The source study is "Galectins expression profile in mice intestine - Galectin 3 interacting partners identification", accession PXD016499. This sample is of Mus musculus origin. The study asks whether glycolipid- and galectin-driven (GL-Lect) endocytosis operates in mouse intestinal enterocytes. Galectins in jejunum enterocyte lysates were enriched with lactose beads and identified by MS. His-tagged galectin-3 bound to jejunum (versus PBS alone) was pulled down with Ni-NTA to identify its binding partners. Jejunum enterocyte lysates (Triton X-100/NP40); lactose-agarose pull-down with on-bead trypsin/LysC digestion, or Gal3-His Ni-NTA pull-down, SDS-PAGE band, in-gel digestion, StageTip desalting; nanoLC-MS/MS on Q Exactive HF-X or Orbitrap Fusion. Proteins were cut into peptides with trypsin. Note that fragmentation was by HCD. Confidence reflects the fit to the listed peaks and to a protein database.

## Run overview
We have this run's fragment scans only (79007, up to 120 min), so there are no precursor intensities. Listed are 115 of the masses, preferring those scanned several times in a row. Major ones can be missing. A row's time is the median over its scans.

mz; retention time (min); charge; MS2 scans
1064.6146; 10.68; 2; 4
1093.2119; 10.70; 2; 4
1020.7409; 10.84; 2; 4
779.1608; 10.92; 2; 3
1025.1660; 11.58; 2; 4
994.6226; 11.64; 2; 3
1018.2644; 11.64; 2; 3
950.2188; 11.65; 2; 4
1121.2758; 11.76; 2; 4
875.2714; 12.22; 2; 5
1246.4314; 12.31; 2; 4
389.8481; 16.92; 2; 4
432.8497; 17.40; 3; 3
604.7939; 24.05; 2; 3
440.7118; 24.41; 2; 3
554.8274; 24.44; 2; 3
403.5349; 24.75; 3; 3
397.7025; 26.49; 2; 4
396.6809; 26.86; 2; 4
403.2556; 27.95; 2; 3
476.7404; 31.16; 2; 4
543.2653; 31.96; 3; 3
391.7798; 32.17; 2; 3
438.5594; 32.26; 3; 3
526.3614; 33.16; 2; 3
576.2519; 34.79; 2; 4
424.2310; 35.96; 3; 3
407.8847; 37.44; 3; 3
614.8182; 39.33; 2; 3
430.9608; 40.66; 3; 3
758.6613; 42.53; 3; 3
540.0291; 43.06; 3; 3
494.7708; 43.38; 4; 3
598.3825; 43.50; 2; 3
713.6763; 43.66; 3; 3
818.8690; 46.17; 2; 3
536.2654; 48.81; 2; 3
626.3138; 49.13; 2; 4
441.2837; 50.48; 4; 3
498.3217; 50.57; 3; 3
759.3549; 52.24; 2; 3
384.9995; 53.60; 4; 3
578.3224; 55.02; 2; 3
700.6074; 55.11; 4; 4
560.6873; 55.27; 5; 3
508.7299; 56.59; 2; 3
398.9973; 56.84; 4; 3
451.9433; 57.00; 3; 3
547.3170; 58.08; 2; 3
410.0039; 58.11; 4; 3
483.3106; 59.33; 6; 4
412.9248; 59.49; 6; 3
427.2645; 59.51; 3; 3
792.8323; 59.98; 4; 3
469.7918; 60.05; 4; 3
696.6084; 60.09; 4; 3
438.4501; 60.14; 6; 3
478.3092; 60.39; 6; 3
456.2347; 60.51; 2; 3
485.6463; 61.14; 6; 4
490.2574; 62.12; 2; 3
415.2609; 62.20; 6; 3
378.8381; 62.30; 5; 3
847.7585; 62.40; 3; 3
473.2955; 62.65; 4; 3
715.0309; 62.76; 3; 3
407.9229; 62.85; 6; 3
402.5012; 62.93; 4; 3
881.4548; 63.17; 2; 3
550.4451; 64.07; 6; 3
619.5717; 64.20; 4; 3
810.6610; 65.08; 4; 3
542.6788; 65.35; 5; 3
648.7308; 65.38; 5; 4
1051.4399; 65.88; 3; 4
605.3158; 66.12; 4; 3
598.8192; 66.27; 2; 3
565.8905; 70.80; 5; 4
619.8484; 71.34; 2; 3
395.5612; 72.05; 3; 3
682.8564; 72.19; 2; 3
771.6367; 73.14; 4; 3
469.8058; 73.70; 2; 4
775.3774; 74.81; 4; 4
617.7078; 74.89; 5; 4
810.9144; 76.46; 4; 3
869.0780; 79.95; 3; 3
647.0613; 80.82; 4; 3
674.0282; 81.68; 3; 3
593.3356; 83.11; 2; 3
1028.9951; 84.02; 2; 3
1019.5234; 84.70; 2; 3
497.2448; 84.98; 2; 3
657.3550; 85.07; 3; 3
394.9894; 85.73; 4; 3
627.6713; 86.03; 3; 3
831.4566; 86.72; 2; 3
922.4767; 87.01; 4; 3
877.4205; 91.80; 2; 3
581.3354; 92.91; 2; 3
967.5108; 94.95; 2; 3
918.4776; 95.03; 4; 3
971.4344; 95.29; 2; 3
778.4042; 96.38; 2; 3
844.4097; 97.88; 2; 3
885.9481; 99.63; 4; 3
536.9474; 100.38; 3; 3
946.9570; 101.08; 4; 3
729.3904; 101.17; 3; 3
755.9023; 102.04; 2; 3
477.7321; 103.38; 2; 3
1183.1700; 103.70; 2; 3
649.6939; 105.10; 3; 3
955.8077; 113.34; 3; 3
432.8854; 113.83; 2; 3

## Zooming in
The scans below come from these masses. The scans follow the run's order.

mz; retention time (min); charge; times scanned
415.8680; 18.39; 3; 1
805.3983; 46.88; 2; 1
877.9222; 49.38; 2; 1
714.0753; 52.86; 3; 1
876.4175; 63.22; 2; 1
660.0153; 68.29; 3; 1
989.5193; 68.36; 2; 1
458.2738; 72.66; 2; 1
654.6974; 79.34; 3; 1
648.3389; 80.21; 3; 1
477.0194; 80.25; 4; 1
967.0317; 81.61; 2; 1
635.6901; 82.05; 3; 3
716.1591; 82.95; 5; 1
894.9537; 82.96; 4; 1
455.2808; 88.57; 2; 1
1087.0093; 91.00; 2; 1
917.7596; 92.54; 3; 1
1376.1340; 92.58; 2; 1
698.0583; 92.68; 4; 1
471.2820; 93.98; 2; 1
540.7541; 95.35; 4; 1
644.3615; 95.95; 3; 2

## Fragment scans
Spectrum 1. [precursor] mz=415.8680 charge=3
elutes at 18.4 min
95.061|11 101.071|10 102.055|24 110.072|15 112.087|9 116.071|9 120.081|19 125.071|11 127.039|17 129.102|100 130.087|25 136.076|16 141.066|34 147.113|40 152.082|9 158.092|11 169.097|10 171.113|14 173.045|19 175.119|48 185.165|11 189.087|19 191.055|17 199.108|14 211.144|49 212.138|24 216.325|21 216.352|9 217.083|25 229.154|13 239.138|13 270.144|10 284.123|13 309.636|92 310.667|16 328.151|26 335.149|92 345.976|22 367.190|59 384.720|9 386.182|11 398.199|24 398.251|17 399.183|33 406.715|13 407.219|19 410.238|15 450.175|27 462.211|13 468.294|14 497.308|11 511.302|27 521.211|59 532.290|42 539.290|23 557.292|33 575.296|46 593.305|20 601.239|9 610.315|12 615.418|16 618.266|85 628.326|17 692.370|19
Top hit: KTPTEAPADC[Carbamidomethyl]R [almost certain, 99%]
Ion assignments:
95.061|11[?] 101.071|10[?] 102.055|24[Imm-E] 110.072|15[?] 112.087|9[Imm-R-NH3] 116.071|9[?] 120.081|19[?] 125.071|11[?] 127.039|17[?] 129.102|100[?] 130.087|25[?] 136.076|16[?] 141.066|34[?] 147.113|40[?] 152.082|9[?] 158.092|11[y1-NH3] 169.097|10[?] 171.113|14[?] 173.045|19[?] 175.119|48[y1] 185.165|11[?] 189.087|19[?] 191.055|17[?] 199.108|14[?] 211.144|49[?] 212.138|24[b2-H2O] 216.325|21[?] 216.352|9[?] 217.083|25[?] 229.154|13[?] 239.138|13[?] 270.144|10[b5-H2O++] 284.123|13[int PAD] 309.636|92[y5++] 310.667|16[?] 328.151|26[int PTE] 335.149|92[y2] 345.976|22[?] 367.190|59[?] 384.720|9[?] 386.182|11[?] 398.199|24[?] 398.251|17[?] 399.183|33[int PTEA] 406.715|13[?] 407.219|19[?] 410.238|15[b4-H2O] 450.175|27[y3] 462.211|13[?] 468.294|14[?] 497.308|11[?] 511.302|27[?] 521.211|59[y4] 532.290|42[?] 539.290|23[?] 557.292|33[b5] 575.296|46[?] 593.305|20[?] 601.239|9[y5-NH3] 610.315|12[b6-H2O] 615.418|16[?] 618.266|85[y5] 628.326|17[b6] 692.370|19[?]

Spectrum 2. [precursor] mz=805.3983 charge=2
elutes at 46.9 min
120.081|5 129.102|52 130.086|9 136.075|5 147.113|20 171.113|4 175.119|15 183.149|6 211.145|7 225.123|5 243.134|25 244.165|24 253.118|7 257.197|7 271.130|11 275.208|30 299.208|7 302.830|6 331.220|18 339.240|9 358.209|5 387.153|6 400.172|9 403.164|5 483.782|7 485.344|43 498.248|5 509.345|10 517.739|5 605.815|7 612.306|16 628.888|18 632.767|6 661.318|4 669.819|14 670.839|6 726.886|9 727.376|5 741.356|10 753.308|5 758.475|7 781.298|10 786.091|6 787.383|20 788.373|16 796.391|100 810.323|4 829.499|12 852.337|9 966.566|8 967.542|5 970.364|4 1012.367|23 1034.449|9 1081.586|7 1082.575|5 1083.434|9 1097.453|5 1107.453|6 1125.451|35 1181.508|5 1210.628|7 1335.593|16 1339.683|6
Top hit: [Acetyl]-DLEEDHAC[Carbamidomethyl]IPIKK [more likely than not, 80%]
Ion assignments:
120.081|5[?] 129.102|52[y1-H2O] 130.086|9[y1-NH3] 136.075|5[?] 147.113|20[y1] 171.113|4[?] 175.119|15[?] 183.149|6[int IP-CO] 211.145|7[int IP] 225.123|5[?] 243.134|25[a2] 244.165|24[?] 253.118|7[b2-H2O] 257.197|7[y2-H2O] 271.130|11[b2] 275.208|30[y2] 299.208|7[?] 302.830|6[?] 331.220|18[?] 339.240|9[int PIK] 358.209|5[?] 387.153|6[?] 400.172|9[b3] 403.164|5[?] 483.782|7[y8++] 485.344|43[y4] 498.248|5[?] 509.345|10[?] 517.739|5[?] 605.815|7[y10++] 612.306|16[?] 628.888|18[?] 632.767|6[?] 661.318|4[?] 669.819|14[?] 670.839|6[?] 726.886|9[y12++] 727.376|5[?] 741.356|10[?] 753.308|5[a6] 758.475|7[?] 781.298|10[b6] 786.091|6[?] 787.383|20[?] 788.373|16[?] 796.391|100[parent-H2O++] 810.323|4[?] 829.499|12[y7] 852.337|9[b7] 966.566|8[y8] 967.542|5[?] 970.364|4[?] 1012.367|23[b8] 1034.449|9[?] 1081.586|7[y9] 1082.575|5[?] 1083.434|9[?] 1097.453|5[a9] 1107.453|6[b9-H2O] 1125.451|35[b9] 1181.508|5[?] 1210.628|7[y10] 1335.593|16[b11] 1339.683|6[y11]

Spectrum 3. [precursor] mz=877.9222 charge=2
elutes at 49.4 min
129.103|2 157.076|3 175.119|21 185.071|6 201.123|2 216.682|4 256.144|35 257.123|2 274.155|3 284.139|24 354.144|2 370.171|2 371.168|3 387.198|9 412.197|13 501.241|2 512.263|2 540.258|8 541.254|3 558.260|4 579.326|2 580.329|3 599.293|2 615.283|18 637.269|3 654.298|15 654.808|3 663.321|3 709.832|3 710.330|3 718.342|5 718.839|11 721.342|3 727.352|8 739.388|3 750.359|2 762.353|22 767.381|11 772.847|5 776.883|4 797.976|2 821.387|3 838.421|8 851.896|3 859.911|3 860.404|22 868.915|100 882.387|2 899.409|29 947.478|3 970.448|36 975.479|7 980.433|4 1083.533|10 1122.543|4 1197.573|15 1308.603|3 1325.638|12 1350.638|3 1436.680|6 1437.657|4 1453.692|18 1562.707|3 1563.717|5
Top hit: W[Oxidation]VQQNIAHFGGNPDR [highly likely, 90%]
Ion assignments:
129.103|2[?] 157.076|3[?] 175.119|21[y1] 185.071|6[?] 201.123|2[?] 216.682|4[?] 256.144|35[?] 257.123|2[int QQ] 274.155|3[a2] 284.139|24[b2-H2O] 354.144|2[?] 370.171|2[y3-NH3] 371.168|3[int QQN] 387.198|9[y3] 412.197|13[b3-H2O] 501.241|2[y4] 512.263|2[?] 540.258|8[b4-H2O] 541.254|3[?] 558.260|4[?] 579.326|2[?] 580.329|3[?] 599.293|2[b10++] 615.283|18[y6] 637.269|3[?] 654.298|15[b5-H2O] 654.808|3[y12-NH3++] 663.321|3[y12++] 709.832|3[?] 710.330|3[?] 718.342|5[y13-H2O++] 718.839|11[y13-NH3++] 721.342|3[?] 727.352|8[y13++] 739.388|3[?] 750.359|2[?] 762.353|22[y7] 767.381|11[b6-H2O] 772.847|5[?] 776.883|4[y14++] 797.976|2[?] 821.387|3[?] 838.421|8[b7-H2O] 851.896|3[?] 859.911|3[?] 860.404|22[?] 868.915|100[parent-H2O++] 882.387|2[y8-NH3] 899.409|29[y8] 947.478|3[?] 970.448|36[y9] 975.479|7[b8-H2O] 980.433|4[?] 1083.533|10[y10] 1122.543|4[b9-H2O] 1197.573|15[b10] 1308.603|3[y12-NH3] 1325.638|12[y12] 1350.638|3[b12-H2O] 1436.680|6[?] 1437.657|4[?] 1453.692|18[y13] 1562.707|3[b14-H2O] 1563.717|5[b14-H2O isotope]

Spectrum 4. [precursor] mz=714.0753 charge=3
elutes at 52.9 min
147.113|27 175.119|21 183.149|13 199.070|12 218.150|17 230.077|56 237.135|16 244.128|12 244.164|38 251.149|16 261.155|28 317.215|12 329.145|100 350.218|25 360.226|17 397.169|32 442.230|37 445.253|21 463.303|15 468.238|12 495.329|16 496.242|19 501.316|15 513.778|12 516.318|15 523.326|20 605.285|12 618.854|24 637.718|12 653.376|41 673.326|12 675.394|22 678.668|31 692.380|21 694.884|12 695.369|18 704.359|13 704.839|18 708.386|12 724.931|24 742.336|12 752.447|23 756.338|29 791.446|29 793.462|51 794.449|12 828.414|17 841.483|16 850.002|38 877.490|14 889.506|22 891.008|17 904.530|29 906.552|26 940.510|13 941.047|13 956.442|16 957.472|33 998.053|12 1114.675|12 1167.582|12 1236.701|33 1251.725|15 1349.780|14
Top hit: NDVILHVLPLHHVHGVVNK [almost certain, 99%]
Ion assignments:
147.113|27[y1] 175.119|21[?] 183.149|13[?] 199.070|12[?] 218.150|17[?] 230.077|56[b2] 237.135|16[int HV] 244.128|12[y2-NH3] 244.164|38[?] 251.149|16[int LH] 261.155|28[y2] 317.215|12[?] 329.145|100[b3] 350.218|25[int LHV] 360.226|17[y3] 397.169|32[?] 442.230|37[b4] 445.253|21[y8++] 463.303|15[int VILH] 468.238|12[?] 495.329|16[?] 496.242|19[?] 501.316|15[?] 513.778|12[y9++] 516.318|15[y5] 523.326|20[?] 605.285|12[?] 618.854|24[y11++] 637.718|12[y17+++] 653.376|41[y6] 673.326|12[?] 675.394|22[y12++] 678.668|31[?] 692.380|21[b6] 694.884|12[b12++] 695.369|18[?] 704.359|13[?] 704.839|18[?] 708.386|12[?] 724.931|24[y13++] 742.336|12[?] 752.447|23[y7] 756.338|29[?] 791.446|29[b7] 793.462|51[y14++] 794.449|12[?] 828.414|17[?] 841.483|16[b15++] 850.002|38[y15++] 877.490|14[?] 889.506|22[y8] 891.008|17[b16++] 904.530|29[b8] 906.552|26[y16++] 940.510|13[?] 941.047|13[?] 956.442|16[?] 957.472|33[?] 998.053|12[?] 1114.675|12[b10] 1167.582|12[?] 1236.701|33[y11] 1251.725|15[b11] 1349.780|14[y12]

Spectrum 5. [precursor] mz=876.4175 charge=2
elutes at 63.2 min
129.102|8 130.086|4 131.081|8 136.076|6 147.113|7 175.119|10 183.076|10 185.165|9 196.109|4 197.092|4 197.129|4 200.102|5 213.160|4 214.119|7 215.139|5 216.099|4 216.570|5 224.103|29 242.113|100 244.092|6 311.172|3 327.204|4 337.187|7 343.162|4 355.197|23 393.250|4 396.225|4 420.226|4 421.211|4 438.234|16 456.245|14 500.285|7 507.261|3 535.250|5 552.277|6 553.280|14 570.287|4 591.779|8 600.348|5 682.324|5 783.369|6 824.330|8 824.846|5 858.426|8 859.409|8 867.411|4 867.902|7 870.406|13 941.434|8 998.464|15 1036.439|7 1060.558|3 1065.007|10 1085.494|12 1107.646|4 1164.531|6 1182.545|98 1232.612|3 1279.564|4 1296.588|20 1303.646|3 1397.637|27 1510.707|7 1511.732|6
Top hit: [Acetyl]-AQITNPSGASTEC[Carbamidomethyl]FVK [more likely than not, 75%]
Ion assignments:
129.102|8[y1-H2O] 130.086|4[y1-NH3] 131.081|8[?] 136.076|6[?] 147.113|7[y1] 175.119|10[?] 183.076|10[?] 185.165|9[?] 196.109|4[?] 197.092|4[?] 197.129|4[int IT-H2O] 200.102|5[?] 213.160|4[?] 214.119|7[a2] 215.139|5[int IT] 216.099|4[int TN] 216.570|5[?] 224.103|29[b2-H2O] 242.113|100[b2] 244.092|6[?] 311.172|3[?] 327.204|4[a3] 337.187|7[b3-H2O] 343.162|4[?] 355.197|23[b3] 393.250|4[y3] 396.225|4[?] 420.226|4[?] 421.211|4[?] 438.234|16[b4-H2O] 456.245|14[b4] 500.285|7[?] 507.261|3[?] 535.250|5[?] 552.277|6[b5-H2O] 553.280|14[y4] 570.287|4[b5] 591.779|8[y11++] 600.348|5[?] 682.324|5[y5] 783.369|6[y6] 824.330|8[?] 824.846|5[?] 858.426|8[?] 859.409|8[?] 867.411|4[parent-H2O++] 867.902|7[parent-NH3++] 870.406|13[y7] 941.434|8[y8] 998.464|15[y9] 1036.439|7[?] 1060.558|3[?] 1065.007|10[?] 1085.494|12[y10] 1107.646|4[?] 1164.531|6[y11-H2O] 1182.545|98[y11] 1232.612|3[?] 1279.564|4[y12-NH3] 1296.588|20[y12] 1303.646|3[?] 1397.637|27[y13] 1510.707|7[y14] 1511.732|6[?]

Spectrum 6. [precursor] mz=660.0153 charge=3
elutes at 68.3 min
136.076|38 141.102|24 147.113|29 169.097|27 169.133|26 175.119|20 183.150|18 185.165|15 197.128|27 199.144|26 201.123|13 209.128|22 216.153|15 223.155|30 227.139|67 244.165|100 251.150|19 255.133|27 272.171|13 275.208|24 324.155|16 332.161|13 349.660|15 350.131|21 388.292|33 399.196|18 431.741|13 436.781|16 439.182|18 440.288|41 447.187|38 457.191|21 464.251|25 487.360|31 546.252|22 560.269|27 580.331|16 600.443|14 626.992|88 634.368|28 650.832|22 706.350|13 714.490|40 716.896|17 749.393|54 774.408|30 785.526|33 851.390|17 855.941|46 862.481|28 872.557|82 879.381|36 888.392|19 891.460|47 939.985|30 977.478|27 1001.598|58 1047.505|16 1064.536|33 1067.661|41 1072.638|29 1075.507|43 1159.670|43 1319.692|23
Top hit: VPAYDLC[Carbamidomethyl]SAESANLVLKK [almost certain, 99%]
Ion assignments:
136.076|38[Imm-Y] 141.102|24[int PA-CO] 147.113|29[y1] 169.097|27[int PA] 169.133|26[a2] 175.119|20[?] 183.150|18[?] 185.165|15[?] 197.128|27[b2] 199.144|26[?] 201.123|13[?] 209.128|22[?] 216.153|15[?] 223.155|30[?] 227.139|67[?] 244.165|100[?] 251.150|19[?] 255.133|27[?] 272.171|13[?] 275.208|24[y2] 324.155|16[?] 332.161|13[int PAY] 349.660|15[?] 350.131|21[?] 388.292|33[y3] 399.196|18[?] 431.741|13[?] 436.781|16[y8++] 439.182|18[?] 440.288|41[int NLVL] 447.187|38[int PAYD] 457.191|21[?] 464.251|25[?] 487.360|31[y4] 546.252|22[b5] 560.269|27[int PAYDL] 580.331|16[?] 600.443|14[y5] 626.992|88[y17+++] 634.368|28[?] 650.832|22[?] 706.350|13[?] 714.490|40[y6] 716.896|17[y13++] 749.393|54[?] 774.408|30[y14++] 785.526|33[y7] 851.390|17[?] 855.941|46[y15++] 862.481|28[?] 872.557|82[y8] 879.381|36[?] 888.392|19[b8-H2O] 891.460|47[y16++] 939.985|30[y17++] 977.478|27[?] 1001.598|58[y9] 1047.505|16[?] 1064.536|33[?] 1067.661|41[?] 1072.638|29[y10] 1075.507|43[?] 1159.670|43[y11] 1319.692|23[y12]

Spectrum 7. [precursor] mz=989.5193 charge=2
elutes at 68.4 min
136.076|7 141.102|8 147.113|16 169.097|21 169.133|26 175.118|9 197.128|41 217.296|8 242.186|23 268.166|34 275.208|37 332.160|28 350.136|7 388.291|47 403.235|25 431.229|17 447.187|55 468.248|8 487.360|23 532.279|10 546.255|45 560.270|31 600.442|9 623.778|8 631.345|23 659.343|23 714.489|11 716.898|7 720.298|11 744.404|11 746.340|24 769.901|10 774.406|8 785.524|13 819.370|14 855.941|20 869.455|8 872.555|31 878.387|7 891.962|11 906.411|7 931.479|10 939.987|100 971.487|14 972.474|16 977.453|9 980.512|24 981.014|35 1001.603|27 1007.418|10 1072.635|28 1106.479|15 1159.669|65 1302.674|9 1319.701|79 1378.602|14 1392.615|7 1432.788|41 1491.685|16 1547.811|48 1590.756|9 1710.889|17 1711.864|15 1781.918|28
Same neutral mass as scan 6, in a different charge state and at about the same time. The peaks in common include that scan's y9, y10, y11, y12, y13++, y14++, y15++ and y17++.
Top hit: VPAYDLC[Carbamidomethyl]SAESANLVLKK [almost certain, 99%]
Ion assignments:
136.076|7[Imm-Y] 141.102|8[int PA-CO] 147.113|16[y1] 169.097|21[int PA] 169.133|26[a2] 175.118|9[?] 197.128|41[b2] 217.296|8[?] 242.186|23[int LK] 268.166|34[b3] 275.208|37[y2] 332.160|28[int PAY] 350.136|7[int AYD] 388.291|47[y3] 403.235|25[a4] 431.229|17[b4] 447.187|55[int PAYD] 468.248|8[?] 487.360|23[y4] 532.279|10[?] 546.255|45[b5] 560.270|31[int PAYDL] 600.442|9[y5] 623.778|8[?] 631.345|23[a6] 659.343|23[b6] 714.489|11[y6] 716.898|7[y13++] 720.298|11[int PAYDLC[Carbamidomethyl]] 744.404|11[?] 746.340|24[?] 769.901|10[?] 774.406|8[y14++] 785.524|13[y7] 819.370|14[b7] 855.941|20[y15++] 869.455|8[?] 872.555|31[y8] 878.387|7[?] 891.962|11[?] 906.411|7[b8] 931.479|10[y17-NH3++] 939.987|100[y17++] 971.487|14[?] 972.474|16[?] 977.453|9[?] 980.512|24[parent-H2O++] 981.014|35[parent-NH3++] 1001.603|27[y9] 1007.418|10[?] 1072.635|28[y10] 1106.479|15[b10] 1159.669|65[y11] 1302.674|9[y12-NH3] 1319.701|79[y12] 1378.602|14[b13] 1392.615|7[?] 1432.788|41[y13] 1491.685|16[b14] 1547.811|48[y14] 1590.756|9[b15] 1710.889|17[y15] 1711.864|15[?] 1781.918|28[y16]

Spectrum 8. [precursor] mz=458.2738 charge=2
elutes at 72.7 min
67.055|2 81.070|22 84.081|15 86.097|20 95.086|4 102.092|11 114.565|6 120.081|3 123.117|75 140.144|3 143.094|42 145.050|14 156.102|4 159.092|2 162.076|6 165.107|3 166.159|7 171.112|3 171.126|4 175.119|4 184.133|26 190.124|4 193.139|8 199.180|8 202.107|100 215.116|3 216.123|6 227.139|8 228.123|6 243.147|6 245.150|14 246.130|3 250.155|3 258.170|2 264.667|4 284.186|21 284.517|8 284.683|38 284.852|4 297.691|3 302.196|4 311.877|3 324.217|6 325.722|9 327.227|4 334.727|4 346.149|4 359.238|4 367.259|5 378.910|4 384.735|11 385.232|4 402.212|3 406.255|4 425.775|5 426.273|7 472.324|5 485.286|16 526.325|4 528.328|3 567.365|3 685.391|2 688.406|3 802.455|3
Top hit: LGSWLAIR [highly likely, 90%]
Ion assignments:
67.055|2[?] 81.070|22[?] 84.081|15[?] 86.097|20[Imm-L/I] 95.086|4[?] 102.092|11[?] 114.565|6[?] 120.081|3[?] 123.117|75[?] 140.144|3[?] 143.094|42[?] 145.050|14[?] 156.102|4[?] 159.092|2[Imm-W] 162.076|6[?] 165.107|3[?] 166.159|7[?] 171.112|3[b2] 171.126|4[?] 175.119|4[y1] 184.133|26[?] 190.124|4[?] 193.139|8[?] 199.180|8[?] 202.107|100[?] 215.116|3[?] 216.123|6[?] 227.139|8[?] 228.123|6[?] 243.147|6[?] 245.150|14[?] 246.130|3[?] 250.155|3[?] 258.170|2[?] 264.667|4[?] 284.186|21[?] 284.517|8[?] 284.683|38[?] 284.852|4[?] 297.691|3[?] 302.196|4[?] 311.877|3[?] 324.217|6[?] 325.722|9[?] 327.227|4[?] 334.727|4[?] 346.149|4[?] 359.238|4[y3] 367.259|5[?] 378.910|4[?] 384.735|11[?] 385.232|4[?] 402.212|3[?] 406.255|4[?] 425.775|5[?] 426.273|7[?] 472.324|5[y4] 485.286|16[?] 526.325|4[?] 528.328|3[?] 567.365|3[?] 685.391|2[?] 688.406|3[?] 802.455|3[y7]

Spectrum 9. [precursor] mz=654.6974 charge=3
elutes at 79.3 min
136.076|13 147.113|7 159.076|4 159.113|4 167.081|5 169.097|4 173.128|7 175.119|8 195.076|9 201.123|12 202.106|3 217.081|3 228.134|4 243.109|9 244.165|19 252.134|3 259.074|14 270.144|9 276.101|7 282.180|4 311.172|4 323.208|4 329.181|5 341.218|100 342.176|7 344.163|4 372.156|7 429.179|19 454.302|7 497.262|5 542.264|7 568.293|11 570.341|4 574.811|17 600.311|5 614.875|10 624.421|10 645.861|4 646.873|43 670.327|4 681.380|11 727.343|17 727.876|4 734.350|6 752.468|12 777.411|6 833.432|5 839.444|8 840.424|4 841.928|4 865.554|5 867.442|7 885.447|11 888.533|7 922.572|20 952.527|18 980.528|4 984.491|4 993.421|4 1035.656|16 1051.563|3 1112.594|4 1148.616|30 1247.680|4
Top hit: ISSVQSIVPALE[Carbamidomethyl]IANAHR [highly likely, 90%]
Ion assignments:
136.076|13[?] 147.113|7[?] 159.076|4[?] 159.113|4[?] 167.081|5[?] 169.097|4[?] 173.128|7[a2] 175.119|8[y1] 195.076|9[?] 201.123|12[b2] 202.106|3[?] 217.081|3[?] 228.134|4[?] 243.109|9[?] 244.165|19[?] 252.134|3[?] 259.074|14[?] 270.144|9[b3-H2O] 276.101|7[?] 282.180|4[int PAL] 311.172|4[int QSI-H2O] 323.208|4[?] 329.181|5[int QSI] 341.218|100[?] 342.176|7[?] 344.163|4[?] 372.156|7[?] 429.179|19[?] 454.302|7[?] 497.262|5[y4] 542.264|7[?] 568.293|11[y5] 570.341|4[?] 574.811|17[y10++] 600.311|5[?] 614.875|10[?] 624.421|10[?] 645.861|4[?] 646.873|43[?] 670.327|4[?] 681.380|11[y6] 727.343|17[?] 727.876|4[?] 734.350|6[?] 752.468|12[?] 777.411|6[?] 833.432|5[?] 839.444|8[?] 840.424|4[?] 841.928|4[?] 865.554|5[?] 867.442|7[y7] 885.447|11[?] 888.533|7[?] 922.572|20[?] 952.527|18[?] 980.528|4[y8] 984.491|4[?] 993.421|4[?] 1035.656|16[?] 1051.563|3[y9] 1112.594|4[?] 1148.616|30[y10] 1247.680|4[y11]

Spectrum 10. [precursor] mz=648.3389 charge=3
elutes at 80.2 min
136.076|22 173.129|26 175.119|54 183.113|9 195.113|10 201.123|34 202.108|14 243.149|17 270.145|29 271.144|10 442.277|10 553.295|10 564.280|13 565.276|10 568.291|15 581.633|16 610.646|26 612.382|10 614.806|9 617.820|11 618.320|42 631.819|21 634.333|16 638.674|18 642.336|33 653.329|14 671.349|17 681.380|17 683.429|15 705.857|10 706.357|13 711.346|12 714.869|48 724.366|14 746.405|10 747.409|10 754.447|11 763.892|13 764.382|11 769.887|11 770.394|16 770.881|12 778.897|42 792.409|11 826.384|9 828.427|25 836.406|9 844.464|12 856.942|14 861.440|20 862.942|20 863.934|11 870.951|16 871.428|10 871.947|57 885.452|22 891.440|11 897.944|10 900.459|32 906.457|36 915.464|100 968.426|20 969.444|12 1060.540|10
Against scan 9, the neutral mass is about 19.08 Da lighter. Shared peaks include scan 9's b2, y1, y5 and y6. Shifted by that mass, divided by the ion's charge: scan 9's y10++ to 565.276.
Top hit: ISSVQSIVPALEIANAHR, carrying a calcium ion in place of two protons (+37.947 Da) at an undetermined site [highly likely, 90%]
Ion assignments:
136.076|22[?] 173.129|26[a2] 175.119|54[y1] 183.113|9[b2-H2O] 195.113|10[?] 201.123|34[b2] 202.108|14[?] 243.149|17[?] 270.145|29[b3-H2O] 271.144|10[?] 442.277|10[?] 553.295|10[?] 564.280|13[?] 565.276|10[y10++] 568.291|15[y5] 581.633|16[y16+++] 610.646|26[y17+++] 612.382|10[?] 614.806|9[y11++] 617.820|11[?] 618.320|42[?] 631.819|21[?] 634.333|16[?] 638.674|18[?] 642.336|33[parent-H2O+++] 653.329|14[?] 671.349|17[y12++] 681.380|17[y6] 683.429|15[?] 705.857|10[y13-H2O++] 706.357|13[y13-NH3++] 711.346|12[?] 714.869|48[y13++] 724.366|14[?] 746.405|10[?] 747.409|10[?] 754.447|11[?] 763.892|13[?] 764.382|11[?] 769.887|11[y14-H2O++] 770.394|16[y14-H2O++ isotope] 770.881|12[?] 778.897|42[y14++] 792.409|11[?] 826.384|9[?] 828.427|25[y15++] 836.406|9[?] 844.464|12[?] 856.942|14[?] 861.440|20[?] 862.942|20[y16-H2O++] 863.934|11[?] 870.951|16[?] 871.428|10[?] 871.947|57[y16++] 885.452|22[?] 891.440|11[?] 897.944|10[?] 900.459|32[?] 906.457|36[y17-H2O++] 915.464|100[y17++] 968.426|20[?] 969.444|12[?] 1060.540|10[?]

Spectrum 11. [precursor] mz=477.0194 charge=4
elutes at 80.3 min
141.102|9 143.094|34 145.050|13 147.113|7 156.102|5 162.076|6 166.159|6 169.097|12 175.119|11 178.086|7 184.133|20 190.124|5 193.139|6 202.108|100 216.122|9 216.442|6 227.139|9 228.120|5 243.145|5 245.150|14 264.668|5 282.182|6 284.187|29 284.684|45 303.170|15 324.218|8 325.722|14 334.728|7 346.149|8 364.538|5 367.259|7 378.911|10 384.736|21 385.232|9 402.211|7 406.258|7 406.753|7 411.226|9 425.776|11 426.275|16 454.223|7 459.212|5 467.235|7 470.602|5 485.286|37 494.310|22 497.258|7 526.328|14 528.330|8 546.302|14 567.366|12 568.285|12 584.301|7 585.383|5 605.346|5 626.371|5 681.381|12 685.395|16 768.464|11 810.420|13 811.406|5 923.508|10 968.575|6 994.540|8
Compared with scan 9, the neutral mass is about 57.02 Da lighter. The peaks in common include that scan's y1, y4 and y6. Moved by the same mass, divided by the ion's charge: scan 9's y7 to 810.420, y8 to 923.508, y9 to 994.540, y10++ to 546.302.
Top hit: ISSVQSIVPALEIANAHR [highly likely, 90%]
Ion assignments:
141.102|9[?] 143.094|34[?] 145.050|13[?] 147.113|7[?] 156.102|5[?] 162.076|6[?] 166.159|6[?] 169.097|12[?] 175.119|11[y1] 178.086|7[?] 184.133|20[?] 190.124|5[?] 193.139|6[?] 202.108|100[?] 216.122|9[?] 216.442|6[?] 227.139|9[?] 228.120|5[?] 243.145|5[?] 245.150|14[?] 264.668|5[?] 282.182|6[?] 284.187|29[?] 284.684|45[?] 303.170|15[?] 324.218|8[?] 325.722|14[?] 334.728|7[?] 346.149|8[?] 364.538|5[y10+++] 367.259|7[?] 378.911|10[?] 384.736|21[?] 385.232|9[?] 402.211|7[?] 406.258|7[?] 406.753|7[?] 411.226|9[?] 425.776|11[?] 426.275|16[?] 454.223|7[?] 459.212|5[?] 467.235|7[?] 470.602|5[?] 485.286|37[?] 494.310|22[?] 497.258|7[y4] 526.328|14[?] 528.330|8[?] 546.302|14[y10++] 567.366|12[?] 568.285|12[?] 584.301|7[b6-H2O] 585.383|5[?] 605.346|5[?] 626.371|5[?] 681.381|12[y6] 685.395|16[?] 768.464|11[?] 810.420|13[y7] 811.406|5[?] 923.508|10[y8] 968.575|6[?] 994.540|8[y9]

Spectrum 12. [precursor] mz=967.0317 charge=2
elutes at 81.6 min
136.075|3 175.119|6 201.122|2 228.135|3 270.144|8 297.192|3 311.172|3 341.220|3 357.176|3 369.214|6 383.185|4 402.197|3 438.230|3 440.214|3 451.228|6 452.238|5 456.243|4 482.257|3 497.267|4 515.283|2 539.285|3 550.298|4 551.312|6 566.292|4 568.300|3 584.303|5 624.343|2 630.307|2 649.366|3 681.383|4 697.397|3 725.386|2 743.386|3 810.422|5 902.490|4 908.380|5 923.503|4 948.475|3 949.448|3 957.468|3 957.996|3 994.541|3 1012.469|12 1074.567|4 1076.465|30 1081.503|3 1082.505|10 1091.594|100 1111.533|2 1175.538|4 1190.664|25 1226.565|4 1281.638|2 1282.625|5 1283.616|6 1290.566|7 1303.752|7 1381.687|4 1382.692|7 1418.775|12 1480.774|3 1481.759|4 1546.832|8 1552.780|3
Compared with scan 11, the neutral mass is about 28.00 Da heavier. Shared peaks include scan 11's y1, y6, y7, y8 and y9.
Top hit: ISSVQS[Formyl]IVPALEIANAHR [highly likely, 90%]
Ion assignments:
136.075|3[?] 175.119|6[y1] 201.122|2[b2] 228.135|3[int VQ] 270.144|8[b3-H2O] 297.192|3[?] 311.172|3[?] 341.220|3[?] 357.176|3[int QS[Formyl]I] 369.214|6[b4-H2O] 383.185|4[?] 402.197|3[int SSVQ] 438.230|3[?] 440.214|3[?] 451.228|6[?] 452.238|5[?] 456.243|4[int VQS[Formyl]I] 482.257|3[?] 497.267|4[?] 515.283|2[b5] 539.285|3[?] 550.298|4[?] 551.312|6[?] 566.292|4[?] 568.300|3[y5] 584.303|5[?] 624.343|2[?] 630.307|2[b6] 649.366|3[?] 681.383|4[y6] 697.397|3[?] 725.386|2[b7-H2O] 743.386|3[b7] 810.422|5[y7] 902.490|4[?] 908.380|5[?] 923.503|4[y8] 948.475|3[?] 949.448|3[?] 957.468|3[?] 957.996|3[?] 994.541|3[y9] 1012.469|12[?] 1074.567|4[y10-NH3] 1076.465|30[?] 1081.503|3[?] 1082.505|10[?] 1091.594|100[y10] 1111.533|2[?] 1175.538|4[?] 1190.664|25[y11] 1226.565|4[?] 1281.638|2[?] 1282.625|5[?] 1283.616|6[?] 1290.566|7[?] 1303.752|7[y12] 1381.687|4[?] 1382.692|7[?] 1418.775|12[y13] 1480.774|3[?] 1481.759|4[?] 1546.832|8[y14] 1552.780|3[?]

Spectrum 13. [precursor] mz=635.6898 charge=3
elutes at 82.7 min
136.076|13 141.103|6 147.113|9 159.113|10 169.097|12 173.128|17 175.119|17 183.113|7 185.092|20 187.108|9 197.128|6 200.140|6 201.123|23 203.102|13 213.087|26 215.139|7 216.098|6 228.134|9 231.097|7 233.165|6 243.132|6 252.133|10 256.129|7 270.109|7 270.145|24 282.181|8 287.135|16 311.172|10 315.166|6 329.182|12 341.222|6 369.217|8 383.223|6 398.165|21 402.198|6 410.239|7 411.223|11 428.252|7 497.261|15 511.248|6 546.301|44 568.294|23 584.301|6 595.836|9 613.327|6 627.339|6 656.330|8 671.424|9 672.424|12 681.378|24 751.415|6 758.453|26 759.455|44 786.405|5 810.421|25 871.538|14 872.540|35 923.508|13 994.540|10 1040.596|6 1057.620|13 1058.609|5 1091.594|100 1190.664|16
Same neutral mass as scan 11, at another charge, but 2 min later. The peaks in common include that scan's y1, y4, y6, y7, y8, y9 and y10++.
Top hit: ISSVQSIVPALEIANAHR [almost certain, 99%]
Ion assignments:
136.076|13[?] 141.103|6[int PA-CO] 147.113|9[?] 159.113|10[int SV-CO] 169.097|12[int PA] 173.128|17[a2] 175.119|17[y1] 183.113|7[b2-H2O] 185.092|20[?] 187.108|9[int SV] 197.128|6[int VP] 200.140|6[int VQ-CO] 201.123|23[b2] 203.102|13[?] 213.087|26[?] 215.139|7[int LE-CO] 216.098|6[int QS] 228.134|9[int VQ] 231.097|7[?] 233.165|6[?] 243.132|6[int LE] 252.133|10[?] 256.129|7[?] 270.109|7[?] 270.145|24[b3-H2O] 282.181|8[int PAL] 287.135|16[?] 311.172|10[int QSI-H2O] 315.166|6[int SVQ] 329.182|12[int QSI] 341.222|6[?] 369.217|8[b4-H2O] 383.223|6[?] 398.165|21[?] 402.198|6[int SSVQ] 410.239|7[?] 411.223|11[int PALE] 428.252|7[int VQSI] 497.261|15[y4] 511.248|6[?] 546.301|44[y10++] 568.294|23[y5] 584.301|6[b6-H2O] 595.836|9[y11++] 613.327|6[?] 627.339|6[?] 656.330|8[?] 671.424|9[?] 672.424|12[?] 681.378|24[y6] 751.415|6[y14-NH3++] 758.453|26[?] 759.455|44[?] 786.405|5[?] 810.421|25[y7] 871.538|14[?] 872.540|35[?] 923.508|13[y8] 994.540|10[y9] 1040.596|6[?] 1057.620|13[?] 1058.609|5[?] 1091.594|100[y10] 1190.664|16[y11]

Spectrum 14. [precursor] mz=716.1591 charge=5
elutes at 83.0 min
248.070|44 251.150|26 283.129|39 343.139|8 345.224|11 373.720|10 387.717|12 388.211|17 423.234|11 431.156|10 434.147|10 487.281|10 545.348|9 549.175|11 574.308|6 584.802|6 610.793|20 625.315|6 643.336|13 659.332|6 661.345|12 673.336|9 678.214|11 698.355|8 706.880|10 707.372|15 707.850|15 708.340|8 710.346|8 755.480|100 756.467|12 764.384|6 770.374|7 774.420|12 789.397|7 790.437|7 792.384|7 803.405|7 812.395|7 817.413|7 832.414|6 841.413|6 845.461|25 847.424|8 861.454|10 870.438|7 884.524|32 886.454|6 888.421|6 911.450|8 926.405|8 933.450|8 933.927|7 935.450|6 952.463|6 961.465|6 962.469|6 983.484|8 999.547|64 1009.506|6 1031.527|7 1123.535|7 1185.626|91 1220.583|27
Top hit: LHHVSSLAWLDEHTLVTTSHDASVKEWTITY [highly likely, 90%]
Ion assignments:
248.070|44[?] 251.150|26[b2] 283.129|39[y2] 343.139|8[?] 345.224|11[?] 373.720|10[?] 387.717|12[b7++] 388.211|17[b3] 423.234|11[b8++] 431.156|10[?] 434.147|10[?] 487.281|10[b4] 545.348|9[?] 549.175|11[?] 574.308|6[b5] 584.802|6[?] 610.793|20[?] 625.315|6[?] 643.336|13[b6-H2O] 659.332|6[?] 661.345|12[b6] 673.336|9[?] 678.214|11[?] 698.355|8[?] 706.880|10[?] 707.372|15[?] 707.850|15[?] 708.340|8[?] 710.346|8[?] 755.480|100[?] 756.467|12[?] 764.384|6[?] 770.374|7[?] 774.420|12[b7] 789.397|7[?] 790.437|7[?] 792.384|7[?] 803.405|7[?] 812.395|7[y6] 817.413|7[?] 832.414|6[?] 841.413|6[?] 845.461|25[b8] 847.424|8[?] 861.454|10[b15-H2O++] 870.438|7[b15++] 884.524|32[?] 886.454|6[?] 888.421|6[?] 911.450|8[y23+++] 926.405|8[?] 933.450|8[?] 933.927|7[?] 935.450|6[?] 952.463|6[?] 961.465|6[?] 962.469|6[?] 983.484|8[?] 999.547|64[?] 1009.506|6[?] 1031.527|7[b9] 1123.535|7[?] 1185.626|91[?] 1220.583|27[?]
Further peaks fit a co-eluting peptide: SC[Carbamidomethyl]WDEPLSIAVR, 2+, precursor 716.85. Ions: b2 248.070, y3 345.224, b3 434.147, b4 549.175, b5 678.214, y7 755.480, y8 884.524, y9 999.547, y10 1185.626

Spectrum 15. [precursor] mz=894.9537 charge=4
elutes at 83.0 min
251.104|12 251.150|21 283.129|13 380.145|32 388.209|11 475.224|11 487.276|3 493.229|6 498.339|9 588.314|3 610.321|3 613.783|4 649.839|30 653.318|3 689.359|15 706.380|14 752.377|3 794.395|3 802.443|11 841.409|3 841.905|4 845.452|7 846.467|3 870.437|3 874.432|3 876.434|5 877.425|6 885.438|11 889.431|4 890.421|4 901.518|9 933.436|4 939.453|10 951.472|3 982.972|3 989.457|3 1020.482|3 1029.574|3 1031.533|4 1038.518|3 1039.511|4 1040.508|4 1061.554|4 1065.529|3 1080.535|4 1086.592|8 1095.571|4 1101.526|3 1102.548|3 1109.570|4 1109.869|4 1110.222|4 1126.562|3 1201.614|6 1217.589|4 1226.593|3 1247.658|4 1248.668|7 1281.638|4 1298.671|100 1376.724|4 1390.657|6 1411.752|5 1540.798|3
The same neutral mass as scan 14, in a different charge state and at about the same time. Shared peaks include scan 14's b2, b3, b4, b8, b9, b15++ and y2.
Top hit: LHHVSSLAWLDEHTLVTTSHDASVKEWTITY [highly likely, 90%]
Ion assignments:
251.104|12[?] 251.150|21[b2] 283.129|13[y2] 380.145|32[?] 388.209|11[b3] 475.224|11[?] 487.276|3[b4] 493.229|6[?] 498.339|9[?] 588.314|3[?] 610.321|3[?] 613.783|4[?] 649.839|30[?] 653.318|3[?] 689.359|15[?] 706.380|14[?] 752.377|3[?] 794.395|3[?] 802.443|11[?] 841.409|3[?] 841.905|4[?] 845.452|7[b8] 846.467|3[?] 870.437|3[b15++] 874.432|3[?] 876.434|5[?] 877.425|6[?] 885.438|11[?] 889.431|4[?] 890.421|4[?] 901.518|9[?] 933.436|4[?] 939.453|10[?] 951.472|3[?] 982.972|3[?] 989.457|3[?] 1020.482|3[?] 1029.574|3[?] 1031.533|4[b9] 1038.518|3[?] 1039.511|4[?] 1040.508|4[?] 1061.554|4[?] 1065.529|3[?] 1080.535|4[?] 1086.592|8[?] 1095.571|4[?] 1101.526|3[?] 1102.548|3[?] 1109.570|4[y29+++] 1109.869|4[?] 1110.222|4[?] 1126.562|3[y9] 1201.614|6[?] 1217.589|4[?] 1226.593|3[?] 1247.658|4[?] 1248.668|7[?] 1281.638|4[?] 1298.671|100[?] 1376.724|4[?] 1390.657|6[?] 1411.752|5[?] 1540.798|3[?]

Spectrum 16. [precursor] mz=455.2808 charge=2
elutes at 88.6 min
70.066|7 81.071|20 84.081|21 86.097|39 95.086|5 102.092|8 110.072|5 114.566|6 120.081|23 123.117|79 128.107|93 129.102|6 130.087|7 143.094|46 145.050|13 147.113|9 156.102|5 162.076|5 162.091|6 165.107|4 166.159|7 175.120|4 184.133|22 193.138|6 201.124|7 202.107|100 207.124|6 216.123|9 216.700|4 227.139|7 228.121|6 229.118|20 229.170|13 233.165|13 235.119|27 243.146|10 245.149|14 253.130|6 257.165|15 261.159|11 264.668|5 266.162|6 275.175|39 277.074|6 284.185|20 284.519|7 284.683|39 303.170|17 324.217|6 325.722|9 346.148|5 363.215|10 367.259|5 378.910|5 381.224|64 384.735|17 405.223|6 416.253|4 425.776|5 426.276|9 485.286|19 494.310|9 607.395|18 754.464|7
Top hit: [Acetyl]-LFLLPHK [highly likely, 85%]
Ion assignments:
70.066|7[Imm-P] 81.071|20[?] 84.081|21[Imm-K-NH3] 86.097|39[Imm-L/I] 95.086|5[?] 102.092|8[?] 110.072|5[Imm-H] 114.566|6[?] 120.081|23[Imm-F] 123.117|79[?] 128.107|93[a1] 129.102|6[y1-H2O] 130.087|7[y1-NH3] 143.094|46[?] 145.050|13[?] 147.113|9[y1] 156.102|5[b1] 162.076|5[?] 162.091|6[?] 165.107|4[?] 166.159|7[?] 175.120|4[?] 184.133|22[?] 193.138|6[?] 201.124|7[?] 202.107|100[?] 207.124|6[?] 216.123|9[?] 216.700|4[?] 227.139|7[?] 228.121|6[?] 229.118|20[?] 229.170|13[?] 233.165|13[?] 235.119|27[?] 243.146|10[?] 245.149|14[?] 253.130|6[?] 257.165|15[?] 261.159|11[?] 264.668|5[?] 266.162|6[y2-H2O] 275.175|39[a2] 277.074|6[?] 284.185|20[?] 284.519|7[?] 284.683|39[?] 303.170|17[b2] 324.217|6[?] 325.722|9[?] 346.148|5[?] 363.215|10[y3-H2O] 367.259|5[?] 378.910|5[?] 381.224|64[y3] 384.735|17[?] 405.223|6[?] 416.253|4[b3] 425.776|5[?] 426.276|9[?] 485.286|19[?] 494.310|9[y4] 607.395|18[y5] 754.464|7[y6]

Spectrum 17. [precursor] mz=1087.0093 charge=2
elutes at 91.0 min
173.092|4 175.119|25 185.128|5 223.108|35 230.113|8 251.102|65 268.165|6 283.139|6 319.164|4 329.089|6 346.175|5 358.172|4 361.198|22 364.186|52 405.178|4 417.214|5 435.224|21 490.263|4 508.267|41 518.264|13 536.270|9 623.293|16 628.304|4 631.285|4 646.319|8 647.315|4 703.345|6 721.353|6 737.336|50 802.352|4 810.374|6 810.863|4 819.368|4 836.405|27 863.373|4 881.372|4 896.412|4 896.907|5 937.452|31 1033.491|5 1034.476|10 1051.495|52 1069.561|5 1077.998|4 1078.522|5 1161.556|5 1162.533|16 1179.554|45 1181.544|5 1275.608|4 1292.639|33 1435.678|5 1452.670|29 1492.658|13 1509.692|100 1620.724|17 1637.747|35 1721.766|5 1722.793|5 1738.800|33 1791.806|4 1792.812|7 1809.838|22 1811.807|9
Top hit: SYIATQGC[Carbamidomethyl]LQNTVNDFWR [almost certain, 99%]
Ion assignments:
173.092|4[int AT] 175.119|25[y1] 185.128|5[int IA] 223.108|35[a2] 230.113|8[int TQ] 251.102|65[b2] 268.165|6[?] 283.139|6[?] 319.164|4[?] 329.089|6[?] 346.175|5[b3-H2O] 358.172|4[int ATQG] 361.198|22[y2] 364.186|52[b3] 405.178|4[?] 417.214|5[b4-H2O] 435.224|21[b4] 490.263|4[?] 508.267|41[y3] 518.264|13[b5-H2O] 536.270|9[b5] 623.293|16[y4] 628.304|4[?] 631.285|4[?] 646.319|8[b6-H2O] 647.315|4[?] 703.345|6[b7-H2O] 721.353|6[b7] 737.336|50[y5] 802.352|4[?] 810.374|6[y13-H2O++] 810.863|4[y13-NH3++] 819.368|4[?] 836.405|27[y6] 863.373|4[b8-H2O] 881.372|4[?] 896.412|4[y15-H2O++] 896.907|5[y15-NH3++] 937.452|31[y7] 1033.491|5[y8-H2O] 1034.476|10[y8-NH3] 1051.495|52[y8] 1069.561|5[?] 1077.998|4[parent-H2O++] 1078.522|5[?] 1161.556|5[?] 1162.533|16[y9-NH3] 1179.554|45[y9] 1181.544|5[?] 1275.608|4[y10-NH3] 1292.639|33[y10] 1435.678|5[?] 1452.670|29[y11] 1492.658|13[y12-NH3] 1509.692|100[y12] 1620.724|17[y13-NH3] 1637.747|35[y13] 1721.766|5[y14-NH3] 1722.793|5[?] 1738.800|33[y14] 1791.806|4[?] 1792.812|7[y15-NH3] 1809.838|22[y15] 1811.807|9[?]

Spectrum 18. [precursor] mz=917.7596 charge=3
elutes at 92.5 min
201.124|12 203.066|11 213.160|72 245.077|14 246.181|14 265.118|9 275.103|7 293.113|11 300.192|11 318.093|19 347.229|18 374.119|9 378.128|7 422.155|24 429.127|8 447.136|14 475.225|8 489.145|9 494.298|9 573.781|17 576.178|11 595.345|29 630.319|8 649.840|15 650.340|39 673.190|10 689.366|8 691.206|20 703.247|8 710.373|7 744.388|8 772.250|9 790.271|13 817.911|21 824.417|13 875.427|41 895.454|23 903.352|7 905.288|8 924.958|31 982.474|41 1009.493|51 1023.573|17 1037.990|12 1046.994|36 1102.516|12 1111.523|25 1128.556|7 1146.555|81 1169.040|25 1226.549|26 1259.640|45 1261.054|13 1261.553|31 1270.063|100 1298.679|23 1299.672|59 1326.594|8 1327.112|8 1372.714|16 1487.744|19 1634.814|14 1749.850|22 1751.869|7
Top hit: VLSDDEEDVDFDIIHNANDTFTVK [almost certain, 99%]
Ion assignments:
201.124|12[int LS] 203.066|11[int SD] 213.160|72[b2] 245.077|14[int DE] 246.181|14[y2] 265.118|9[?] 275.103|7[?] 293.113|11[?] 300.192|11[b3] 318.093|19[int SDD] 347.229|18[y3] 374.119|9[int DEE] 378.128|7[int DFD] 422.155|24[?] 429.127|8[?] 447.136|14[int SDDE] 475.225|8[?] 489.145|9[int DDEE] 494.298|9[y4] 573.781|17[y10++] 576.178|11[?] 595.345|29[y5] 630.319|8[y11++] 649.840|15[?] 650.340|39[?] 673.190|10[?] 689.366|8[?] 691.206|20[?] 703.247|8[?] 710.373|7[y6] 744.388|8[y13++] 772.250|9[?] 790.271|13[?] 817.911|21[y14++] 824.417|13[y7] 875.427|41[y15++] 895.454|23[y8] 903.352|7[b8] 905.288|8[?] 924.958|31[y16++] 982.474|41[y17++] 1009.493|51[y9] 1023.573|17[?] 1037.990|12[y18-H2O++] 1046.994|36[y18++] 1102.516|12[y19-H2O++] 1111.523|25[y19++] 1128.556|7[y10-H2O] 1146.555|81[y10] 1169.040|25[y20++] 1226.549|26[y21++] 1259.640|45[y11] 1261.054|13[y22-H2O++] 1261.553|31[y22-NH3++] 1270.063|100[y22++] 1298.679|23[?] 1299.672|59[?] 1326.594|8[y23++] 1327.112|8[?] 1372.714|16[y12] 1487.744|19[y13] 1634.814|14[y14] 1749.850|22[y15] 1751.869|7[?]

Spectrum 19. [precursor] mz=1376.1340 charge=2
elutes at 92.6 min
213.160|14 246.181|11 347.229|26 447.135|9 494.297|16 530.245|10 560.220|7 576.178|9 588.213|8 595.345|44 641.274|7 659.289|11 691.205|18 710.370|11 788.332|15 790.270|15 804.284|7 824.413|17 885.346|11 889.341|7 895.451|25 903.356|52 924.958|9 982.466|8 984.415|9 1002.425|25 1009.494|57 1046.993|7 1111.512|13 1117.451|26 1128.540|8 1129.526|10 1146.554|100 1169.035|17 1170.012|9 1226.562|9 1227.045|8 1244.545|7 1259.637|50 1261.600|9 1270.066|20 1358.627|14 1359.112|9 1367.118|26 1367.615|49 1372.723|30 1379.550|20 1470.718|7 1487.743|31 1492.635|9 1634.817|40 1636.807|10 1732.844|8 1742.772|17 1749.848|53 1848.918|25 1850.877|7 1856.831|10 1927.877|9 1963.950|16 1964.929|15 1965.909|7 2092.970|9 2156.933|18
The same neutral mass as scan 18, in a different charge state and at about the same time. The peaks in common include that scan's y14, y15, y16++, y17++, y18++, y19++, y20++ and y22++.
Top hit: VLSDDEEDVDFDIIHNANDTFTVK [almost certain, 99%]
Ion assignments:
213.160|14[b2] 246.181|11[y2] 347.229|26[y3] 447.135|9[int SDDE] 494.297|16[y4] 530.245|10[b5] 560.220|7[?] 576.178|9[?] 588.213|8[?] 595.345|44[y5] 641.274|7[b6-H2O] 659.289|11[b6] 691.205|18[?] 710.370|11[y6] 788.332|15[b7] 790.270|15[?] 804.284|7[?] 824.413|17[y7] 885.346|11[b8-H2O] 889.341|7[?] 895.451|25[y8] 903.356|52[b8] 924.958|9[y16++] 982.466|8[y17++] 984.415|9[b9-H2O] 1002.425|25[b9] 1009.494|57[y9] 1046.993|7[y18++] 1111.512|13[y19++] 1117.451|26[b10] 1128.540|8[y10-H2O] 1129.526|10[y10-NH3] 1146.554|100[y10] 1169.035|17[y20++] 1170.012|9[?] 1226.562|9[?] 1227.045|8[?] 1244.545|7[b22-H2O++] 1259.637|50[y11] 1261.600|9[?] 1270.066|20[y22++] 1358.627|14[?] 1359.112|9[?] 1367.118|26[parent-H2O++] 1367.615|49[parent-NH3++] 1372.723|30[y12] 1379.550|20[b12] 1470.718|7[y13-NH3] 1487.743|31[y13] 1492.635|9[b13] 1634.817|40[y14] 1636.807|10[?] 1732.844|8[?] 1742.772|17[b15] 1749.848|53[y15] 1848.918|25[y16] 1850.877|7[?] 1856.831|10[b16] 1927.877|9[?] 1963.950|16[y17] 1964.929|15[?] 1965.909|7[?] 2092.970|9[y18] 2156.933|18[b19]

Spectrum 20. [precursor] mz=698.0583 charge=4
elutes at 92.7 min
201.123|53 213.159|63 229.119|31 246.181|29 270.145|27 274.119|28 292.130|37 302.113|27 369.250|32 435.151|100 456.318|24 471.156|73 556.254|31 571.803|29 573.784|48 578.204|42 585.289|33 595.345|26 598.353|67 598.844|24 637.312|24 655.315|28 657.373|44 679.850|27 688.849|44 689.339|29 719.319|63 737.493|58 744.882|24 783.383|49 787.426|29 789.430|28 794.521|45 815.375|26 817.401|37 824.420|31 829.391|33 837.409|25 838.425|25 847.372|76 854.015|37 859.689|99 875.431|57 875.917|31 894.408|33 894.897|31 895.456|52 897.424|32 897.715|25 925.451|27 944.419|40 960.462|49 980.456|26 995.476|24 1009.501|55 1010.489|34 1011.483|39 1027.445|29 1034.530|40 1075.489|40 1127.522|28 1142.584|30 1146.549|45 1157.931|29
Top hit: VLSDDEEDVDFDIIHNANDTFTVK with a calcium ion in place of two protons (+37.947 Da); the site is not settled [about even, 40%]
Ion assignments:
201.123|53[?] 213.159|63[b2] 229.119|31[?] 246.181|29[y2] 270.145|27[?] 274.119|28[?] 292.130|37[?] 302.113|27[?] 369.250|32[?] 435.151|100[?] 456.318|24[?] 471.156|73[?] 556.254|31[?] 571.803|29[?] 573.784|48[y10++] 578.204|42[?] 585.289|33[?] 595.345|26[y5] 598.353|67[?] 598.844|24[?] 637.312|24[?] 655.315|28[?] 657.373|44[?] 679.850|27[?] 688.849|44[?] 689.339|29[?] 719.319|63[?] 737.493|58[?] 744.882|24[?] 783.383|49[?] 787.426|29[?] 789.430|28[?] 794.521|45[?] 815.375|26[?] 817.401|37[?] 824.420|31[y7] 829.391|33[?] 837.409|25[?] 838.425|25[?] 847.372|76[?] 854.015|37[?] 859.689|99[y22+++] 875.431|57[y15++] 875.917|31[?] 894.408|33[?] 894.897|31[?] 895.456|52[y8] 897.424|32[?] 897.715|25[?] 925.451|27[?] 944.419|40[?] 960.462|49[?] 980.456|26[?] 995.476|24[?] 1009.501|55[y9] 1010.489|34[?] 1011.483|39[?] 1027.445|29[?] 1034.530|40[?] 1075.489|40[?] 1127.522|28[?] 1142.584|30[?] 1146.549|45[y10] 1157.931|29[?]

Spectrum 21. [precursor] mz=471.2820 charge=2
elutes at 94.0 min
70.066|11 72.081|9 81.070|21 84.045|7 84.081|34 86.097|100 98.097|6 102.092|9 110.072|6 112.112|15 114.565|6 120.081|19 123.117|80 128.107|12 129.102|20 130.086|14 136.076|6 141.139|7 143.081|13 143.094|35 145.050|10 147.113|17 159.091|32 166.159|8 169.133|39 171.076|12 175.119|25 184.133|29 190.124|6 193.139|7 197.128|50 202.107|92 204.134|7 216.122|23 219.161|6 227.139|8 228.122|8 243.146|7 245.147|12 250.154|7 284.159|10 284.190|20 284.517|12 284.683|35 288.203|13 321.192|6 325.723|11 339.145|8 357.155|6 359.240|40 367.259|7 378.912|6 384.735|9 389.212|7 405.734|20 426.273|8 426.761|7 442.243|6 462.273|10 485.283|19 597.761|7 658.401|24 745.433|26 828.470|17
Top hit: [Delta:H(2)C(2)]-LGSWLAIR [less likely, 30%]
Ion assignments:
70.066|11[?] 72.081|9[?] 81.070|21[?] 84.045|7[?] 84.081|34[?] 86.097|100[Imm-L/I] 98.097|6[?] 102.092|9[?] 110.072|6[?] 112.112|15[a1] 114.565|6[?] 120.081|19[?] 123.117|80[?] 128.107|12[?] 129.102|20[?] 130.086|14[?] 136.076|6[?] 141.139|7[?] 143.081|13[?] 143.094|35[?] 145.050|10[?] 147.113|17[?] 159.091|32[Imm-W] 166.159|8[?] 169.133|39[a2] 171.076|12[?] 175.119|25[y1] 184.133|29[?] 190.124|6[?] 193.139|7[?] 197.128|50[b2] 202.107|92[?] 204.134|7[?] 216.122|23[?] 219.161|6[?] 227.139|8[?] 228.122|8[?] 243.146|7[?] 245.147|12[?] 250.154|7[?] 284.159|10[b3] 284.190|20[?] 284.517|12[?] 284.683|35[?] 288.203|13[y2] 321.192|6[y5-NH3++] 325.723|11[?] 339.145|8[?] 357.155|6[?] 359.240|40[y3] 367.259|7[?] 378.912|6[?] 384.735|9[?] 389.212|7[?] 405.734|20[?] 426.273|8[?] 426.761|7[?] 442.243|6[?] 462.273|10[parent-H2O++] 485.283|19[?] 597.761|7[?] 658.401|24[y5] 745.433|26[y6] 828.470|17[?]

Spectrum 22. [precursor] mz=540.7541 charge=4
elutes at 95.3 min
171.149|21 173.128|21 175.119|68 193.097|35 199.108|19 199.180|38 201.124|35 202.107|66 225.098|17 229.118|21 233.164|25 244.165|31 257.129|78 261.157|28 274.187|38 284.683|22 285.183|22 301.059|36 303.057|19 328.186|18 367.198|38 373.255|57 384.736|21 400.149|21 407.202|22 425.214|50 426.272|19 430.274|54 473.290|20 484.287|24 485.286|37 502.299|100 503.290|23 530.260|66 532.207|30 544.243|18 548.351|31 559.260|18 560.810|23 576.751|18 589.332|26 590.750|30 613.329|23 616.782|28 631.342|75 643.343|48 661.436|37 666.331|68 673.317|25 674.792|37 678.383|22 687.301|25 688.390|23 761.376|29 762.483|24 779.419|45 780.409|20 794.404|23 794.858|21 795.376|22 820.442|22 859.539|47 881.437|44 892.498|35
Top hit: HSSIFDQLDVVSYEEVVR with a calcium ion in place of two protons (+37.947 Da); the site is not settled [highly likely, 90%]
Ion assignments:
171.149|21[?] 173.128|21[?] 175.119|68[y1] 193.097|35[?] 199.108|19[?] 199.180|38[?] 201.124|35[?] 202.107|66[?] 225.098|17[b2] 229.118|21[?] 233.164|25[?] 244.165|31[?] 257.129|78[?] 261.157|28[?] 274.187|38[y2] 284.683|22[?] 285.183|22[?] 301.059|36[?] 303.057|19[?] 328.186|18[int EVV] 367.198|38[?] 373.255|57[y3] 384.736|21[?] 400.149|21[?] 407.202|22[b4-H2O] 425.214|50[b4] 426.272|19[?] 430.274|54[?] 473.290|20[?] 484.287|24[y4-H2O] 485.286|37[?] 502.299|100[y4] 503.290|23[?] 530.260|66[?] 532.207|30[b9-H2O++] 544.243|18[?] 548.351|31[?] 559.260|18[?] 560.810|23[?] 576.751|18[?] 589.332|26[?] 590.750|30[b10++] 613.329|23[y5-H2O] 616.782|28[y10++] 631.342|75[y5] 643.343|48[?] 661.436|37[?] 666.331|68[?] 673.317|25[y11++] 674.792|37[b12-H2O++] 678.383|22[?] 687.301|25[b6] 688.390|23[?] 761.376|29[?] 762.483|24[?] 779.419|45[?] 780.409|20[?] 794.404|23[y6] 794.858|21[y13++] 795.376|22[?] 820.442|22[?] 859.539|47[?] 881.437|44[y7] 892.498|35[?]

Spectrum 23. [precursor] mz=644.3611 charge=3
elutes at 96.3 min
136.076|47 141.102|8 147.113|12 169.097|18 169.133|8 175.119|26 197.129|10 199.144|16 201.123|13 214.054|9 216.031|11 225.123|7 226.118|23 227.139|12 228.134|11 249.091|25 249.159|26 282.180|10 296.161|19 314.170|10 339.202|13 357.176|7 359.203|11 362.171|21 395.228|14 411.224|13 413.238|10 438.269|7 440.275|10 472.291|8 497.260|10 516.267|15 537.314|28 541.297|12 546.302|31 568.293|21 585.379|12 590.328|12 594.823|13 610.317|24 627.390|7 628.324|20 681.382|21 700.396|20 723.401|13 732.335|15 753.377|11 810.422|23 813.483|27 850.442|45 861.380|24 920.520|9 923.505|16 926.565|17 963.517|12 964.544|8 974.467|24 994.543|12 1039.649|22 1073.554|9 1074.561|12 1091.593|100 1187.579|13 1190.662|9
Against scan 11, the neutral mass is about 26.01 Da heavier. Recurring here: that scan's y1, y4, y6, y7, y8, y9 and y10++.
Top hit: [Delta:H(2)C(2)]-ISSVQSIVPALEIANAHR [highly likely, 90%]
Ion assignments:
136.076|47[?] 141.102|8[?] 147.113|12[?] 169.097|18[?] 169.133|8[?] 175.119|26[y1] 197.129|10[?] 199.144|16[a2] 201.123|13[?] 214.054|9[?] 216.031|11[?] 225.123|7[?] 226.118|23[?] 227.139|12[b2] 228.134|11[?] 249.091|25[?] 249.159|26[?] 282.180|10[int PAL] 296.161|19[b3-H2O] 314.170|10[b3] 339.202|13[?] 357.176|7[?] 359.203|11[?] 362.171|21[?] 395.228|14[b4-H2O] 411.224|13[int PALE] 413.238|10[b4] 438.269|7[?] 440.275|10[?] 472.291|8[?] 497.260|10[y4] 516.267|15[?] 537.314|28[?] 541.297|12[b5] 546.302|31[y10++] 568.293|21[y5] 585.379|12[?] 590.328|12[?] 594.823|13[?] 610.317|24[b6-H2O] 627.390|7[?] 628.324|20[b6] 681.382|21[y6] 700.396|20[?] 723.401|13[b7-H2O] 732.335|15[?] 753.377|11[?] 810.422|23[y7] 813.483|27[?] 850.442|45[?] 861.380|24[?] 920.520|9[?] 923.505|16[y8] 926.565|17[?] 963.517|12[?] 964.544|8[?] 974.467|24[?] 994.543|12[y9] 1039.649|22[?] 1073.554|9[?] 1074.561|12[y10-NH3] 1091.593|100[y10] 1187.579|13[?] 1190.662|9[y11]

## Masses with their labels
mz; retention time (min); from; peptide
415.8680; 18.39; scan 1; KTPTEAPADC[Carbamidomethyl]R
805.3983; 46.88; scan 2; [Acetyl]-DLEEDHAC[Carbamidomethyl]IPIKK (uncertain)
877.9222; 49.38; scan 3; W[Oxidation]VQQNIAHFGGNPDR
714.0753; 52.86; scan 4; NDVILHVLPLHHVHGVVNK
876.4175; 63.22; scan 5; [Acetyl]-AQITNPSGASTEC[Carbamidomethyl]FVK (uncertain)
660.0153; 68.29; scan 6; VPAYDLC[Carbamidomethyl]SAESANLVLKK
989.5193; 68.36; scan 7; VPAYDLC[Carbamidomethyl]SAESANLVLKK
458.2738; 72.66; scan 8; LGSWLAIR
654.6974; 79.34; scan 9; ISSVQSIVPALE[Carbamidomethyl]IANAHR
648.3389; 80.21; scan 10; ISSVQSIVPALEIANAHR with a calcium ion in place of two protons (+37.947 Da); the site is not settled
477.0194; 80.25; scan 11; ISSVQSIVPALEIANAHR
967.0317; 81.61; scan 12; ISSVQS[Formyl]IVPALEIANAHR
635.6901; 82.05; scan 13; ISSVQSIVPALEIANAHR
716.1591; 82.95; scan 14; LHHVSSLAWLDEHTLVTTSHDASVKEWTITY
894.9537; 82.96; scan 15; LHHVSSLAWLDEHTLVTTSHDASVKEWTITY
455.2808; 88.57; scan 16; [Acetyl]-LFLLPHK
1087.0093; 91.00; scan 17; SYIATQGC[Carbamidomethyl]LQNTVNDFWR
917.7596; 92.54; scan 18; VLSDDEEDVDFDIIHNANDTFTVK
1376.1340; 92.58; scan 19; VLSDDEEDVDFDIIHNANDTFTVK
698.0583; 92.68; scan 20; VLSDDEEDVDFDIIHNANDTFTVK + a calcium ion in place of two protons (+37.947 Da) (site open) (only a guess)
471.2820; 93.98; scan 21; [Delta:H(2)C(2)]-LGSWLAIR (only a guess)
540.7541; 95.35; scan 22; HSSIFDQLDVVSYEEVVR, carrying a calcium ion in place of two protons (+37.947 Da) at an undetermined site
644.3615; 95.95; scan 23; [Delta:H(2)C(2)]-ISSVQSIVPALEIANAHR